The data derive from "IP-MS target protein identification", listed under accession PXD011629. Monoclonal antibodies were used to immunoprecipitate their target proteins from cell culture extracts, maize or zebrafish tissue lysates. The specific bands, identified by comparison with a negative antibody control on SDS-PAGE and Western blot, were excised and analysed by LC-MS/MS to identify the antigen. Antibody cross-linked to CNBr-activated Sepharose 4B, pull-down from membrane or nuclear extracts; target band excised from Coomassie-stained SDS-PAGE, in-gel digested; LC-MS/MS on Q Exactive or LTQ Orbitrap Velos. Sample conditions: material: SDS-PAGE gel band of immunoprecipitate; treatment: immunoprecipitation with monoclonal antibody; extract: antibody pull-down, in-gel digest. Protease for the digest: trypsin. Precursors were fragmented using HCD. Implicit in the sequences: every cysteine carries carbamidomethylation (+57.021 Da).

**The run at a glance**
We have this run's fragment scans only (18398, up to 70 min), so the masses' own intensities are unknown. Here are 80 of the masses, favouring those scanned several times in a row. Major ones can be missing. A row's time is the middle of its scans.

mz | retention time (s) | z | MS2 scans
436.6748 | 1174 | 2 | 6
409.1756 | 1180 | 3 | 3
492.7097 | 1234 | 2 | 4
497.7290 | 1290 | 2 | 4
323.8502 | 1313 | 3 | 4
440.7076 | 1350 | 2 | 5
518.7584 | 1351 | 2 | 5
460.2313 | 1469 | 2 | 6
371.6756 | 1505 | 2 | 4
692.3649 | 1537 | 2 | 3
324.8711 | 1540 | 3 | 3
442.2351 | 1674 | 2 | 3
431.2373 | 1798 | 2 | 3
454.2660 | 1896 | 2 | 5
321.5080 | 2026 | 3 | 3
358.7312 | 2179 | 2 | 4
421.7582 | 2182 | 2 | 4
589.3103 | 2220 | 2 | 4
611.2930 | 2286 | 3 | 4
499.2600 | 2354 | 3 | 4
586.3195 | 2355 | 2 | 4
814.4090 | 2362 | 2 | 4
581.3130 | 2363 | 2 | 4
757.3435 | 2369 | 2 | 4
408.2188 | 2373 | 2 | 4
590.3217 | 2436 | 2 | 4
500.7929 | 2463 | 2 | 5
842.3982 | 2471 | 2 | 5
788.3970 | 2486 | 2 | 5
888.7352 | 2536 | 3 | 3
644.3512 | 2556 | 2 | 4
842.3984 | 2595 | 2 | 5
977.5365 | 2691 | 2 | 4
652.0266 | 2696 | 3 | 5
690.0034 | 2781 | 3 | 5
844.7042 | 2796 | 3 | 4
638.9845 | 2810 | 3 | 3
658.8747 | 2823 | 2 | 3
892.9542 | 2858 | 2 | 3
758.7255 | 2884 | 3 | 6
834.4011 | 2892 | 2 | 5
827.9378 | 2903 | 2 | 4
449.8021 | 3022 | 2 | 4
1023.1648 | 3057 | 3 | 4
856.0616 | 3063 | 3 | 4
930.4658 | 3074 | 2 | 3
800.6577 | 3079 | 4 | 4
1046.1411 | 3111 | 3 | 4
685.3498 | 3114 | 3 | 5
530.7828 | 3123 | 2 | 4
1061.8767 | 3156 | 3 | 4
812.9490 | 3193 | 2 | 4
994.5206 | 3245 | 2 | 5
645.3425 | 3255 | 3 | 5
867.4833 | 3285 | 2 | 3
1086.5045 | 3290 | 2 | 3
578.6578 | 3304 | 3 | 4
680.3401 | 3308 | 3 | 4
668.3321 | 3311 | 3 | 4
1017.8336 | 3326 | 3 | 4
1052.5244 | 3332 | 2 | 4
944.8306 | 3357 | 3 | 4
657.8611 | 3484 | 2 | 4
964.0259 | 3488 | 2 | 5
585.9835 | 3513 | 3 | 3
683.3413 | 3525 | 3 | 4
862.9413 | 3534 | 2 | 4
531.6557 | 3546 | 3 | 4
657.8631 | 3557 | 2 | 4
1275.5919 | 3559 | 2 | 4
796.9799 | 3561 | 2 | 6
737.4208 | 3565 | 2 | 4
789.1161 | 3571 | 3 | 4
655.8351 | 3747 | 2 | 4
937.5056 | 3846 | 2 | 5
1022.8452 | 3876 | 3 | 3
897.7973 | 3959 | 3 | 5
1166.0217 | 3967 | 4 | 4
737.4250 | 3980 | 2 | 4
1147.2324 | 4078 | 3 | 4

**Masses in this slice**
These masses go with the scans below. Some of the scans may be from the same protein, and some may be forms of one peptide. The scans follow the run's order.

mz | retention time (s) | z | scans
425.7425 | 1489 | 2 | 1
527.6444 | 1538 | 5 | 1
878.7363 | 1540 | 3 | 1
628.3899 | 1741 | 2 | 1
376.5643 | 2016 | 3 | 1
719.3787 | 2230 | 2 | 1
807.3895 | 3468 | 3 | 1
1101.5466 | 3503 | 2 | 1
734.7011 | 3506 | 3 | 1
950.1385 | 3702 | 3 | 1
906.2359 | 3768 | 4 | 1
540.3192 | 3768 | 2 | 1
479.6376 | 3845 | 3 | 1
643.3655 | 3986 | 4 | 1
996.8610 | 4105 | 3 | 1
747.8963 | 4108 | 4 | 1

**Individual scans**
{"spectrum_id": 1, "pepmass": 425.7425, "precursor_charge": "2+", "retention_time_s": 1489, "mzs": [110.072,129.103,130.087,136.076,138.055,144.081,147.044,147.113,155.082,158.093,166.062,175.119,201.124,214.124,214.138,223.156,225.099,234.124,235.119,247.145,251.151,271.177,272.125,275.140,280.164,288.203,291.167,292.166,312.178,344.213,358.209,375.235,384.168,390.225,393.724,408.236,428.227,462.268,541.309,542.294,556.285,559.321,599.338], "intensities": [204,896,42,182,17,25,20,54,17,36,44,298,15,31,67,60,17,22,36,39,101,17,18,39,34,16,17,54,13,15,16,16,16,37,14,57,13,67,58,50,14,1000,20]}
Proposed peptides: {"YKPSSLR": "fairly confident"}
Assigned peaks: y1 = 175.119, y2 = 288.203, y3 = 375.235, y4 = 462.268, y5 = 559.321, y5²⁺ = 280.164, y6²⁺ = 344.213, b2 = 292.166, y1-NH3 = 158.093, y2-NH3 = 271.177, y3-NH3 = 358.209, y5-H2O = 541.309, y5-NH3 = 542.294, b2-NH3 = 275.140, internal-SL = 201.124, internal-PSS = 272.125, imm. Y = 136.076

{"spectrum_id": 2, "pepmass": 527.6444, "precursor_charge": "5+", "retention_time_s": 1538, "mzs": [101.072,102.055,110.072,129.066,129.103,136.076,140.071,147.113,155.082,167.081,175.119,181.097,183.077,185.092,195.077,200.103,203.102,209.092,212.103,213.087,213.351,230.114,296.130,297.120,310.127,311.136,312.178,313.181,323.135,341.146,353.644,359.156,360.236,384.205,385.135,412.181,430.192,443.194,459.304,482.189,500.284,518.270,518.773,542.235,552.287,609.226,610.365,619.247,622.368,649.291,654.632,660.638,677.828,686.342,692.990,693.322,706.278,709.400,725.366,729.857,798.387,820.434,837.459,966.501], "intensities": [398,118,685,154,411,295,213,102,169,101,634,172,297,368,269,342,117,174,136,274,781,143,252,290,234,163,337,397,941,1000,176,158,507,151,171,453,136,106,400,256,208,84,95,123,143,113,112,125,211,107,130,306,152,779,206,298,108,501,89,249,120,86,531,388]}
Proposed peptides: {"ETQAQPPDGDHSPGNHEQSYVGKR": "confident"}
Protein: Peroxisomal membrane protein PEX16 (PEX16, Q9Y5Y5, Homo sapiens)
Assigned peaks: y1 = 175.119, y3 = 360.236, y4 = 459.304, y5 = 622.368, y6 = 709.400, y7 = 837.459, y8 = 966.501, y9²⁺ = 552.287, y12²⁺ = 686.342, y13²⁺ = 729.857, y14²⁺ = 798.387, y18³⁺ = 660.638, y19³⁺ = 692.990, b3 = 359.156, b4 = 430.192, y7-NH3 = 820.434, y12-NH3²⁺ = 677.828, b2-H2O = 213.087, b3-H2O = 341.146, b4-H2O = 412.181, a1 = 102.055, a2 = 203.102, internal-PG = 155.082, internal-SP-H2O = 167.081, internal-SP = 185.092, internal-QA = 200.103, internal-TQ-H2O = 212.103, internal-TQ = 230.114, internal-PDGD = 385.135, internal-PPDGD = 482.189, internal-PDGDHS = 609.226, internal-PPDGDH = 619.247, imm. Q = 101.072, imm. H = 110.072, imm. Y = 136.076, y19³⁺ M+1 = 693.322

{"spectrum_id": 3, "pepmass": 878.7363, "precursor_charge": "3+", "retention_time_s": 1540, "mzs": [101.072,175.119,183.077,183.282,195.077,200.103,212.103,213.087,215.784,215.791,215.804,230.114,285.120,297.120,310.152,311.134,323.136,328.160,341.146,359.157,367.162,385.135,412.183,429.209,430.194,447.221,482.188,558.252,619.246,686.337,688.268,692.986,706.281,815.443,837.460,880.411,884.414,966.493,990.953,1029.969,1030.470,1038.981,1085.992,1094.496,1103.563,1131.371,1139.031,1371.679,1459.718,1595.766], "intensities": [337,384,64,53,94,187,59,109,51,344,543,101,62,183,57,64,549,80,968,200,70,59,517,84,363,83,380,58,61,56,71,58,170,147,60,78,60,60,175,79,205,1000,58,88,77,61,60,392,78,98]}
The same neutral mass as scan 2, at another charge and at about the same time. Recurring here: scan 2's b3, b4, y1, y7, y8 and y12²⁺.
Proposed peptides: {"ETQAQPPDGDHSPGNHEQSYVGKR": "fairly confident"}
Protein: Peroxisomal membrane protein PEX16 (PEX16, Q9Y5Y5, Homo sapiens)
Assigned peaks: y1 = 175.119, y7 = 837.460, y8 = 966.493, y9 = 1103.563, y12 = 1371.679, y12²⁺ = 686.337, y14 = 1595.766, y16²⁺ = 884.414, y19²⁺ = 1038.981, b3 = 359.157, b4 = 430.194, b5 = 558.252, y19-H2O²⁺ = 1029.969, y19-NH3²⁺ = 1030.470, y20-NH3²⁺ = 1094.496, b2-H2O = 213.087, b3-H2O = 341.146, b4-H2O = 412.183, internal-QA = 200.103, internal-TQ-H2O = 212.103, internal-TQ = 230.114, internal-QAQ = 328.160, internal-PPDG = 367.162, internal-PDGD = 385.135, internal-TQAQ = 429.209, internal-PPDGD = 482.188, internal-PPDGDH = 619.246, imm. Q = 101.072

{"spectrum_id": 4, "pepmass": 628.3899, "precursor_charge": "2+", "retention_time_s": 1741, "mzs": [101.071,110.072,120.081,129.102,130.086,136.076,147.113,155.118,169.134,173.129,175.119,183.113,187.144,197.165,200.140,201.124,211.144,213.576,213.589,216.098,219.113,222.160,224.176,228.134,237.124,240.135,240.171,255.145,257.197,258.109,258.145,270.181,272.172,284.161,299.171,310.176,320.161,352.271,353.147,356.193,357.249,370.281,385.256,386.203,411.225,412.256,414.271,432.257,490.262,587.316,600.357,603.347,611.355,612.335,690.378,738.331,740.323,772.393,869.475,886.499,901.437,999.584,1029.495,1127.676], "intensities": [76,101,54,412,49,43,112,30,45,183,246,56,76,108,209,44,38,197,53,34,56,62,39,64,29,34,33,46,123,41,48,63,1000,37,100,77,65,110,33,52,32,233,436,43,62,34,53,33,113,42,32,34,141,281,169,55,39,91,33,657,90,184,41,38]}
Proposed peptides: {"KKLPVSLSQQK": "confident"}
Protein: Peroxisomal membrane protein PEX16 (PEX16, Q9Y5Y5, Homo sapiens)
Assigned peaks: y1 = 147.113, y4 = 490.262, y5 = 603.347, y6 = 690.378, y8 = 886.499, y9 = 999.584, y10 = 1127.676, b2 = 257.197, b3 = 370.281, y1-H2O = 129.102, y1-NH3 = 130.086, y2-NH3 = 258.145, y3-NH3 = 386.203, y8-NH3 = 869.475, b2-NH3 = 240.171, b3-H2O = 352.271, internal-PVS = 284.161, internal-PVSLSQ = 612.335, imm. Q = 101.071

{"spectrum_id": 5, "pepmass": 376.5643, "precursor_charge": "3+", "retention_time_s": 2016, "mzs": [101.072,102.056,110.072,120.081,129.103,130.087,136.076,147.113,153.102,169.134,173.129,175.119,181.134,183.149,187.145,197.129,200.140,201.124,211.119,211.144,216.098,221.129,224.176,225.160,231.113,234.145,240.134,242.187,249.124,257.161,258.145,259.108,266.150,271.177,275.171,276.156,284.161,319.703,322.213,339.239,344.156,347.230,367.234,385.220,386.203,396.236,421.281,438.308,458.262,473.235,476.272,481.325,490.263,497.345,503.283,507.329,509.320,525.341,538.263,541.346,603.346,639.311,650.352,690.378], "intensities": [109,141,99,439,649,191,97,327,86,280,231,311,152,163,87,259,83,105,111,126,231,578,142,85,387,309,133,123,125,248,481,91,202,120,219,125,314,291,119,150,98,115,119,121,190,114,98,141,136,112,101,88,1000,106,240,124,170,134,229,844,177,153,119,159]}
Compared with scan 4, this peptide measures about 128.09 Da lighter. Shared peaks include scan 4's y1, y4, y5 and y6. Moved by the same mass: scan 4's b3 to 242.187 (b2 here).
Proposed peptides: {"KLPVSLSQQK": "confident"}
Protein: Peroxisomal membrane protein PEX16 (PEX16, Q9Y5Y5, Homo sapiens)
Assigned peaks: y1 = 147.113, y2 = 275.171, y4 = 490.263, y5 = 603.346, y6 = 690.378, b2 = 242.187, b3 = 339.239, b4 = 438.308, b5 = 525.341, y1-H2O = 129.103, y1-NH3 = 130.087, y2-H2O = 257.161, y2-NH3 = 258.145, y3-H2O = 385.220, y3-NH3 = 386.203, y4-NH3 = 473.235, b2-H2O = 224.176, b2-NH3 = 225.160, b3-NH3 = 322.213, b4-NH3 = 421.281, b4-NH3²⁺ = 211.144, b5-H2O = 507.329, a5 = 497.345, internal-PVS-H2O = 266.150, internal-PVS = 284.161, internal-SQQ = 344.156, imm. Q = 101.072

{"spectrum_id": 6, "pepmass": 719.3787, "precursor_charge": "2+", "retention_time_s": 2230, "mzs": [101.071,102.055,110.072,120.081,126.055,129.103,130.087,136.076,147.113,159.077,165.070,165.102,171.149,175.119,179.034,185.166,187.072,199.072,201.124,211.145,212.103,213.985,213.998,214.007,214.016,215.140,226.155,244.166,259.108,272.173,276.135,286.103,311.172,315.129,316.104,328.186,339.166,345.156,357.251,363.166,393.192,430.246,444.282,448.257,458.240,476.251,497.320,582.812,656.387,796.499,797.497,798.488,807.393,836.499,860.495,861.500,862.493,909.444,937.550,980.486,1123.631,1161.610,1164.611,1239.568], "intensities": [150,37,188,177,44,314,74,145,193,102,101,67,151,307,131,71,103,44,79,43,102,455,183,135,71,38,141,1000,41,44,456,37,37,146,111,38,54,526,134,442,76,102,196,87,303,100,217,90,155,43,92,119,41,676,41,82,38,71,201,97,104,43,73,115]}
Proposed peptides: {"GEQWTPIEPKPR": "confident"}
Protein: Cytochrome b-245 light chain (CYBA, P13498, Homo sapiens)
Assigned peaks: y1 = 175.119, y2 = 272.173, y4 = 497.320, y7 = 836.499, y8 = 937.550, y9 = 1123.631, b2 = 187.072, b3 = 315.129, a2 = 159.077, imm. Q = 101.071, imm. E = 102.055

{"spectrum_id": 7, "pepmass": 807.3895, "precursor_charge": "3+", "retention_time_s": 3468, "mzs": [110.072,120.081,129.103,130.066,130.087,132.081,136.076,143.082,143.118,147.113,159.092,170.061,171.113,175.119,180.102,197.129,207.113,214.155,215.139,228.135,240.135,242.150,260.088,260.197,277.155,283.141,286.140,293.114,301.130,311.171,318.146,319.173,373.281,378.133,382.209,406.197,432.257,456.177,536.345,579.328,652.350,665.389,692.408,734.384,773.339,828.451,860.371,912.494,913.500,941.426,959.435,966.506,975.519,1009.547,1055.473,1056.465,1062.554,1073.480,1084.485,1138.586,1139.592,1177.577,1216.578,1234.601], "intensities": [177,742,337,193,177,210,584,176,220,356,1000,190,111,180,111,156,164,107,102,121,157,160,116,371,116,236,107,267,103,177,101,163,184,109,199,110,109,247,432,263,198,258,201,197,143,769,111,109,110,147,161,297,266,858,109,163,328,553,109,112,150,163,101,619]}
Proposed peptides: {"WGQYHTSVGGLGDSFYEYLLK": "confident"}
Protein: Mannosyl-oligosaccharide 1,2-alpha-mannosidase IB (MAN1A2, O60476, Homo sapiens)
Assigned peaks: y1 = 147.113, y2 = 260.197, y3 = 373.281, y4 = 536.345, y5 = 665.389, y6 = 828.451, y7 = 975.519, y8 = 1062.554, y9 = 1177.577, y10 = 1234.601, b6 = 773.339, b7 = 860.371, b8 = 959.435, b10 = 1073.480, y1-H2O = 129.103, y1-NH3 = 130.087, b8-H2O = 941.426, b10-H2O = 1055.473, internal-GL-CO = 143.118, internal-GL = 171.113, internal-GGL = 228.135, internal-GDS = 260.088, internal-YL = 277.155, internal-LGD = 286.140, internal-YE = 293.114, internal-YH = 301.130, internal-EYL = 406.197, internal-YEY = 456.177, imm. H = 110.072, imm. F = 120.081, imm. Y = 136.076, imm. W = 159.092

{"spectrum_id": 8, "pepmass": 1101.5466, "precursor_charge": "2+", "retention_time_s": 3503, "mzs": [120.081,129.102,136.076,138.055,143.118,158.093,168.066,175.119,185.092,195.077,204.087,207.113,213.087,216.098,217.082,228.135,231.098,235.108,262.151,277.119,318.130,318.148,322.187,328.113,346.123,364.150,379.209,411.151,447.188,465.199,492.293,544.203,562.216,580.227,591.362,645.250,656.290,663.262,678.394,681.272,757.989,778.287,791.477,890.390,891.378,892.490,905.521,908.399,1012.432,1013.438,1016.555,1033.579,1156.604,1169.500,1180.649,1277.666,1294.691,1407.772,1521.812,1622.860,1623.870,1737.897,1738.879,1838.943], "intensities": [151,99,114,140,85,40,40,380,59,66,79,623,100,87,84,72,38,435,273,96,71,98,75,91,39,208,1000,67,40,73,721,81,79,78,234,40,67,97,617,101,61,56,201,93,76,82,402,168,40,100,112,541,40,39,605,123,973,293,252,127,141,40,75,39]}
Proposed peptides: {"SFETDTNLNFQNLSVIGFR": "confident"}
Protein: T cell receptor alpha chain constant (TRAC, P01848, Homo sapiens) (or a close relative)
Assigned peaks: y1 = 175.119, y2 = 322.187, y3 = 379.209, y4 = 492.293, y5 = 591.362, y6 = 678.394, y7 = 791.477, y8 = 905.521, y9 = 1033.579, y10 = 1180.649, y11 = 1294.691, y12 = 1407.772, y13 = 1521.812, y14 = 1622.860, y15 = 1737.897, y16 = 1838.943, b2 = 235.108, b3 = 364.150, b4 = 465.199, b5 = 580.227, b6 = 681.272, b8 = 908.399, y1-NH3 = 158.093, y9-NH3 = 1016.555, y11-NH3 = 1277.666, b4-H2O = 447.188, b5-H2O = 562.216, b6-H2O = 663.262, b7-NH3 = 778.287, b8-H2O = 890.390, b8-NH3 = 891.378, a2 = 207.113, internal-ET-H2O = 213.087, internal-TN = 216.098, internal-TD = 217.082, internal-NL = 228.135, internal-ET = 231.098, internal-FE = 277.119, internal-TDT = 318.130, internal-ETD-H2O = 328.113, internal-ETD = 346.123, imm. F = 120.081, y14 M+1 = 1623.870

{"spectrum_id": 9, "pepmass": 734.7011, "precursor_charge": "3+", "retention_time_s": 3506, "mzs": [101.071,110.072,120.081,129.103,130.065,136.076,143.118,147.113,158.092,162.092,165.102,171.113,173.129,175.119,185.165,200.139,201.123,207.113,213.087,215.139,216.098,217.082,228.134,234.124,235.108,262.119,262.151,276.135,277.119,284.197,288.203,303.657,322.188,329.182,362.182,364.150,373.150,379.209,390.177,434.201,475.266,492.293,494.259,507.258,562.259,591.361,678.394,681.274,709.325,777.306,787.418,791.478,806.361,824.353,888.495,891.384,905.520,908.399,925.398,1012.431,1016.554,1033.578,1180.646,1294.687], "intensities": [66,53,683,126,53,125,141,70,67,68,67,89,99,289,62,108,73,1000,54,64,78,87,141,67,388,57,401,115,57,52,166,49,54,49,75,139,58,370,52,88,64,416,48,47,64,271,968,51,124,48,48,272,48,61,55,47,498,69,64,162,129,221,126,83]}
The same neutral mass as scan 8, in a different charge state and at about the same time. The peaks in common include that scan's y4, y5, y6, y7, y8, y9, y10 and y11.
Proposed peptides: {"SFETDTNLNFQNLSVIGFR": "confident"}
Protein: T cell receptor alpha chain constant (TRAC, P01848, Homo sapiens) (or a close relative)
Assigned peaks: y1 = 175.119, y2 = 322.188, y3 = 379.209, y4 = 492.293, y5 = 591.361, y6 = 678.394, y7 = 791.478, y8 = 905.520, y9 = 1033.578, y10 = 1180.646, y11 = 1294.687, b2 = 235.108, b3 = 364.150, b6 = 681.274, b8 = 908.399, y1-NH3 = 158.092, y3-NH3 = 362.182, y4-NH3 = 475.266, y8-NH3 = 888.495, y9-NH3 = 1016.554, b7-H2O = 777.306, a2 = 207.113, internal-IG-CO = 143.118, internal-IG = 171.113, internal-LS-CO = 173.129, internal-NL-CO = 200.139, internal-LS = 201.123, internal-TN = 216.098, internal-TD = 217.082, internal-NL = 228.134, internal-NF-CO = 234.124, internal-NF = 262.119, internal-FQ = 276.135, internal-FE = 277.119, internal-TNL = 329.182, internal-NFQ = 390.177, imm. Q = 101.071, imm. F = 120.081

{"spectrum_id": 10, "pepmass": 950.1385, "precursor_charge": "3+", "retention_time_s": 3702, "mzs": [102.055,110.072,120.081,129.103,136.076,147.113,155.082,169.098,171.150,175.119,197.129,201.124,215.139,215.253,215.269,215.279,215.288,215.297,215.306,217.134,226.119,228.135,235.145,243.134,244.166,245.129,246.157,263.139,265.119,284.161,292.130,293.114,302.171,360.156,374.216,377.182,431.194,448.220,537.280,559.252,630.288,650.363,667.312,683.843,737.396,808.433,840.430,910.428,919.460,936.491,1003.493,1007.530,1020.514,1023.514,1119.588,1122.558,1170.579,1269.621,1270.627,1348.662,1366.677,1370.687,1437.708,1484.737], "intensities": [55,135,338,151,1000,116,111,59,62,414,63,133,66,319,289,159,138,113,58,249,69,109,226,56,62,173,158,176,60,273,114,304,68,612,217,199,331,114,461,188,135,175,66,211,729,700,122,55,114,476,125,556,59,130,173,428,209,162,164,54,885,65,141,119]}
Proposed peptides: {"YVNLGLCSLVYEAPFDAQASLYQAR": "confident"}
Protein: Mitochondrial import inner membrane translocase subunit Tim29 (TIMM29, Q9BSF4, Homo sapiens)
Assigned peaks: y1 = 175.119, y2 = 246.157, y3 = 374.216, y4 = 537.280, y5 = 650.363, y6 = 737.396, y7 = 808.433, y8 = 936.491, y9 = 1007.530, y10 = 1122.558, y11 = 1269.621, y12 = 1366.677, y12²⁺ = 683.843, y13 = 1437.708, b2 = 263.139, b3 = 377.182, b9 = 1020.514, b10 = 1119.588, y8-NH3 = 919.460, y12-H2O = 1348.662, b2-H2O = 245.129, b3-NH3 = 360.156, b9-NH3 = 1003.493, a2 = 235.145, internal-AP = 169.098, internal-SL = 201.124, internal-NL = 228.135, internal-YE-CO = 265.119, internal-YQ = 292.130, internal-YE = 293.114, internal-APFD = 431.194, internal-PFDAQ = 559.252, internal-PFDAQA = 630.288, imm. E = 102.055, imm. F = 120.081, imm. Y = 136.076, y11 M+1 = 1270.627

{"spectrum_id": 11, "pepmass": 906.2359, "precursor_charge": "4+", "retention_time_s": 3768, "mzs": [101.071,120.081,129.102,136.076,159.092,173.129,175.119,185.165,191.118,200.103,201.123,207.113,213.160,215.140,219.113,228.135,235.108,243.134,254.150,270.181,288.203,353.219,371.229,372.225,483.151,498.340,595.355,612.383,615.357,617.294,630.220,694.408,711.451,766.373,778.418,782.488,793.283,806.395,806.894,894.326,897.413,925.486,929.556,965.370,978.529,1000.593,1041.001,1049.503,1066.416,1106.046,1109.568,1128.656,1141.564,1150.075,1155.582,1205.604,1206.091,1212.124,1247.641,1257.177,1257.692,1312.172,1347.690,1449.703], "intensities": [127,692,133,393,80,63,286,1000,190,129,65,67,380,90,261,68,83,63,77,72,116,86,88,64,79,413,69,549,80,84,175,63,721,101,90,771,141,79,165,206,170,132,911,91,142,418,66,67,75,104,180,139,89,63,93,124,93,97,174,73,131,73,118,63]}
Proposed peptides: {"VIGTLEEVHMPQN[+0.9840]GINHPGITALAQAFAVNPLLR": "fairly confident"}
Protein: Ran GTPase-activating protein 1 (RANGAP1, P46060, Homo sapiens)
Assigned peaks: y1 = 175.119, y2 = 288.203, y4 = 498.340, y5 = 612.383, y6 = 711.451, y7 = 782.488, y8 = 929.556, y9 = 1000.593, y10 = 1128.656, y24²⁺ = 1257.177, b2 = 213.160, b3 = 270.181, b4 = 371.229, b9 = 978.529, b10 = 1109.568, b13 = 1449.703, b22²⁺ = 1155.582, b23²⁺ = 1212.124, b24²⁺ = 1247.641, b4-H2O = 353.219, a2 = 185.165, internal-AF-CO = 191.118, internal-AQ = 200.103, internal-TL = 215.140, internal-AF = 219.113, internal-IN = 228.135, internal-LE = 243.134, imm. Q = 101.071, imm. F = 120.081

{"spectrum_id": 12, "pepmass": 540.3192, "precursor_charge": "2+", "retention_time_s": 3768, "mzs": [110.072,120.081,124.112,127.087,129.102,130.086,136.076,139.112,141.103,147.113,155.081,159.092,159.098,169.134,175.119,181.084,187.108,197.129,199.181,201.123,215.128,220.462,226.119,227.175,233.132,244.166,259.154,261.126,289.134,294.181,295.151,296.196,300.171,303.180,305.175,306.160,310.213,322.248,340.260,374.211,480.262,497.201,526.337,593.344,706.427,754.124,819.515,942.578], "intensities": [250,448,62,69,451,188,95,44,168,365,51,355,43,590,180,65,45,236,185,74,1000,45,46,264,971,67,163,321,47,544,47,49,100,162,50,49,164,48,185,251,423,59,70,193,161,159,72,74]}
Proposed peptides: {"M[+15.9949]LLLLWFK": "confident"}
Protein: Peroxisomal membrane protein PEX16 (PEX16, Q9Y5Y5, Homo sapiens)
Assigned peaks: y1 = 147.113, y2 = 294.181, y3 = 480.262, y4 = 593.344, y5 = 706.427, y6 = 819.515, b2 = 261.126, b3 = 374.211, y1-H2O = 129.102, y1-NH3 = 130.086, b2-CH4SO = 197.129, b3-CH4SO = 310.213, a2 = 233.132, internal-LL-CO = 199.181, internal-LL = 227.175, internal-LW = 300.171, internal-LLL = 340.260, internal-LLLW = 526.337, imm. F = 120.081, imm. W = 159.092

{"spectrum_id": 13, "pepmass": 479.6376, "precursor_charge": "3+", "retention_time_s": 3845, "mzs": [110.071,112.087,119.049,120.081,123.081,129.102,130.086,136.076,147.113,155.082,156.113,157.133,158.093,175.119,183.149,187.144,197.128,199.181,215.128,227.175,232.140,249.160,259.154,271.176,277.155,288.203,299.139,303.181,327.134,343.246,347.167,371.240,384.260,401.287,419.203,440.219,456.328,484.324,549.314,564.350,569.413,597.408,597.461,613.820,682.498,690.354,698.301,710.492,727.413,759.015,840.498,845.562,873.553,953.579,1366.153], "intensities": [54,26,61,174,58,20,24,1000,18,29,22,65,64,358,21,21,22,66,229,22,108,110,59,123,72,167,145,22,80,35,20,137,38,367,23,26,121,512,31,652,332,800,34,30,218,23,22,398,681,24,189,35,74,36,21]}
Proposed peptides: {"RTILLLYYLLR": "confident"}
Protein: Peroxisomal membrane protein PEX16 (PEX16, Q9Y5Y5, Homo sapiens)
Assigned peaks: y1 = 175.119, y2 = 288.203, y3 = 401.287, y4 = 564.350, y5 = 727.413, y6 = 840.498, y7 = 953.579, b3 = 371.240, b4 = 484.324, b5 = 597.408, b6 = 710.492, b7 = 873.553, y1-NH3 = 158.093, y2-NH3 = 271.176, y3-NH3 = 384.260, a3 = 343.246, a4 = 456.328, a5 = 569.413, a6 = 682.498, a7 = 845.562, internal-IL-CO = 199.181, internal-IL = 227.175, internal-LY-CO = 249.160, internal-LY = 277.155, internal-YY-CO = 299.139, internal-YY = 327.134, internal-LYY = 440.219, imm. R-NH3 = 112.087, imm. Y = 136.076

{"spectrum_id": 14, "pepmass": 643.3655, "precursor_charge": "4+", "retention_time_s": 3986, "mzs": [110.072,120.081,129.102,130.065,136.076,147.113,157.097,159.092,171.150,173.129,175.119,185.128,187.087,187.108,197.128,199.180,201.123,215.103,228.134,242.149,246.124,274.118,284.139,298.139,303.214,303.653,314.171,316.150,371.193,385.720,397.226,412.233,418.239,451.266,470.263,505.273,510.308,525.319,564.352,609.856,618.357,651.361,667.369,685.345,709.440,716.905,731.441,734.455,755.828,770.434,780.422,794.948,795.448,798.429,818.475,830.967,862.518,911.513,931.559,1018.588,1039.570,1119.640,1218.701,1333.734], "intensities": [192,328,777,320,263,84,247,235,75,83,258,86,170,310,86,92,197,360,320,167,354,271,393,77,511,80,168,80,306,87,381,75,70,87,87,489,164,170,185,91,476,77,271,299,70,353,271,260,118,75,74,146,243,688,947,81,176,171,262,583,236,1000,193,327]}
Proposed peptides: {"SWKPWLLAGVVDVTSLSLLSDRK": "confident"}
Protein: Peroxisomal membrane protein PEX16 (PEX16, Q9Y5Y5, Homo sapiens)
Assigned peaks: y1 = 147.113, y2 = 303.214, y3 = 418.239, y4 = 505.273, y5 = 618.357, y6 = 731.441, y7 = 818.475, y8 = 931.559, y9 = 1018.588, y10 = 1119.640, y11 = 1218.701, y11²⁺ = 609.856, y12 = 1333.734, y12²⁺ = 667.369, y13²⁺ = 716.905, y15²⁺ = 794.948, b2 = 274.118, b5 = 685.345, b6 = 798.429, b7 = 911.513, b9 = 1039.570, y1-H2O = 129.102, b6-H2O = 780.422, a2 = 246.124, a6 = 770.434, internal-GV = 157.097, internal-VT-CO = 173.129, internal-LA = 185.128, internal-VD-CO = 187.108, internal-VT = 201.123, internal-VD = 215.103, internal-AGV = 228.134, internal-LAG = 242.149, internal-PW = 284.139, internal-DVT-H2O = 298.139, internal-VVD = 314.171, internal-DVT = 316.150, internal-GVVD = 371.193, internal-PWL = 397.226, internal-WKP = 412.233, internal-PWLL = 510.308, internal-KPWL = 525.319, imm. W = 159.092, y15²⁺ M+1 = 795.448

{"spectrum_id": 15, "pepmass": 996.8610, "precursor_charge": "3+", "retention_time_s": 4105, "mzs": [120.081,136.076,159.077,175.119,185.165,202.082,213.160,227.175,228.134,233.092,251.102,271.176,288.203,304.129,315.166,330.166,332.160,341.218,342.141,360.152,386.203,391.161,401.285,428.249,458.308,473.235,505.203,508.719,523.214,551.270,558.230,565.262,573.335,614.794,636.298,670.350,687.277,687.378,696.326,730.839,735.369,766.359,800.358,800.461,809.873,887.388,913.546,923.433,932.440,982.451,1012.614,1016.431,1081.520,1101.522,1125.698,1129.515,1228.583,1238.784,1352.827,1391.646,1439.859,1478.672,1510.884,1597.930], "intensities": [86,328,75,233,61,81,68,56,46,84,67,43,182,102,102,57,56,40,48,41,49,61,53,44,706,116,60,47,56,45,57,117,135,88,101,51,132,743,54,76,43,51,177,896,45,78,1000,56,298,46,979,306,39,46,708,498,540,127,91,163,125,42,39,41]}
Proposed peptides: {"FADSHELSELVYSASNLLVLLNDGILR": "confident"}
Protein: Peroxisomal membrane protein PEX16 (PEX16, Q9Y5Y5, Homo sapiens)
Assigned peaks: y1 = 175.119, y2 = 288.203, y3 = 401.285, y4 = 458.308, y5 = 573.335, y6 = 687.378, y7 = 800.461, y8 = 913.546, y9 = 1012.614, y10 = 1125.698, y11 = 1238.784, y12 = 1352.827, y13 = 1439.859, y14 = 1510.884, y15 = 1597.930, b5 = 558.230, b6 = 687.277, b7 = 800.358, b8 = 887.388, b9 = 1016.431, b9²⁺ = 508.719, b10 = 1129.515, b10²⁺ = 565.262, b11 = 1228.583, b11²⁺ = 614.794, b12 = 1391.646, b12²⁺ = 696.326, b13 = 1478.672, b17²⁺ = 932.440, y2-NH3 = 271.176, y6-NH3 = 670.350, b13-H2O²⁺ = 730.839, b14-H2O²⁺ = 766.359, b15-H2O²⁺ = 809.873, b17-H2O²⁺ = 923.433, a10 = 1101.522, internal-SA = 159.077, internal-LV-CO = 185.165, internal-SN = 202.082, internal-LV = 213.160, internal-LL = 227.175, internal-NL = 228.134, internal-YS-H2O = 233.092, internal-YS = 251.102, internal-SNL = 315.166, internal-ELS = 330.166, internal-NLL = 341.218, internal-SASN = 360.152, internal-ASNL = 386.203, internal-SNLL = 428.249, imm. F = 120.081, imm. Y = 136.076

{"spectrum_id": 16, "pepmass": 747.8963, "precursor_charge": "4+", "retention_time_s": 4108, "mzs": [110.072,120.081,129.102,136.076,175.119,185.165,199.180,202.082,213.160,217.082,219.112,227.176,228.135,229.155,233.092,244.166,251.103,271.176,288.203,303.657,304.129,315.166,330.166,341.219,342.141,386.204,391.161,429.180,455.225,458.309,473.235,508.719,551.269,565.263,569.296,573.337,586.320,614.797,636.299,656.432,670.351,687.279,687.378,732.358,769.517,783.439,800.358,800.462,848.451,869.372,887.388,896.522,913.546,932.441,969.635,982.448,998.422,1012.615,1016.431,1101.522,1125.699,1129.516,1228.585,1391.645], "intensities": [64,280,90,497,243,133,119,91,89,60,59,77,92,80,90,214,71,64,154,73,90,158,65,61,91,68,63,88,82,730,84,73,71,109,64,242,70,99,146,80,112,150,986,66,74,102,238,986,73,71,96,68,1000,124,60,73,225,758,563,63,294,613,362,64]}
Same neutral mass as scan 15, at another charge and at about the same time. Recurring here: that scan's y2, y4, y5, y6, y7, y8, y9 and y10.
Proposed peptides: {"FADSHELSELVYSASNLLVLLNDGILR": "confident"}
Protein: Peroxisomal membrane protein PEX16 (PEX16, Q9Y5Y5, Homo sapiens)
Assigned peaks: y1 = 175.119, y2 = 288.203, y4 = 458.309, y5 = 573.337, y6 = 687.378, y7 = 800.462, y8 = 913.546, y9 = 1012.615, y10 = 1125.699, b2 = 219.112, b6 = 687.279, b7 = 800.358, b8 = 887.388, b9 = 1016.431, b9²⁺ = 508.719, b10 = 1129.516, b10²⁺ = 565.263, b11 = 1228.585, b11²⁺ = 614.797, b12 = 1391.645, b17²⁺ = 932.441, y2-NH3 = 271.176, y6-NH3 = 670.351, y7-NH3 = 783.439, y8-NH3 = 896.522, b8-H2O = 869.372, b9-H2O = 998.422, a10 = 1101.522, internal-LV-CO = 185.165, internal-LL-CO = 199.180, internal-SN = 202.082, internal-LV = 213.160, internal-SE = 217.082, internal-LL = 227.176, internal-NL = 228.135, internal-YS-H2O = 233.092, internal-YS = 251.103, internal-SNL = 315.166, internal-ELS = 330.166, internal-NLL = 341.219, internal-ASNL = 386.204, imm. H = 110.072, imm. F = 120.081, imm. Y = 136.076

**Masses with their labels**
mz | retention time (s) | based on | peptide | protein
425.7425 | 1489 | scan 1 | YKPSSLR | -
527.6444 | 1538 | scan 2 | ETQAQPPDGDHSPGNHEQSYVGKR | PEX16
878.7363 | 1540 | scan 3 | ETQAQPPDGDHSPGNHEQSYVGKR | PEX16
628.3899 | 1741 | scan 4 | KKLPVSLSQQK | PEX16
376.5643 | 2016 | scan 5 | KLPVSLSQQK | PEX16
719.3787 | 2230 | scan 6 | GEQWTPIEPKPR | CYBA
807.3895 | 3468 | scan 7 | WGQYHTSVGGLGDSFYEYLLK | MAN1A2
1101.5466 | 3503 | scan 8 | SFETDTNLNFQNLSVIGFR | TRAC (or a close relative)
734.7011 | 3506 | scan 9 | SFETDTNLNFQNLSVIGFR | TRAC (or a close relative)
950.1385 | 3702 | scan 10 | YVNLGLCSLVYEAPFDAQASLYQAR | TIMM29
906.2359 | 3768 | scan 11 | VIGTLEEVHMPQN[+0.9840]GINHPGITALAQAFAVNPLLR | RANGAP1
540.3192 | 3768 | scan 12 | M[+15.9949]LLLLWFK | PEX16
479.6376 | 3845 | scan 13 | RTILLLYYLLR | PEX16
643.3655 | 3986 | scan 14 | SWKPWLLAGVVDVTSLSLLSDRK | PEX16
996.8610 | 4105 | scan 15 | FADSHELSELVYSASNLLVLLNDGILR | PEX16
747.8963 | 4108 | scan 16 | FADSHELSELVYSASNLLVLLNDGILR | PEX16

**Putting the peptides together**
- Scans 2, 3, 4, 5, 12, 13, 14, 15 and 16: 7 peptides of Peroxisomal membrane protein PEX16 (PEX16, Q9Y5Y5, Homo sapiens). These scans cover residues 40-66, 71-81, 125-132, 147-170, 242-264 and 277-287 of its 336 residues.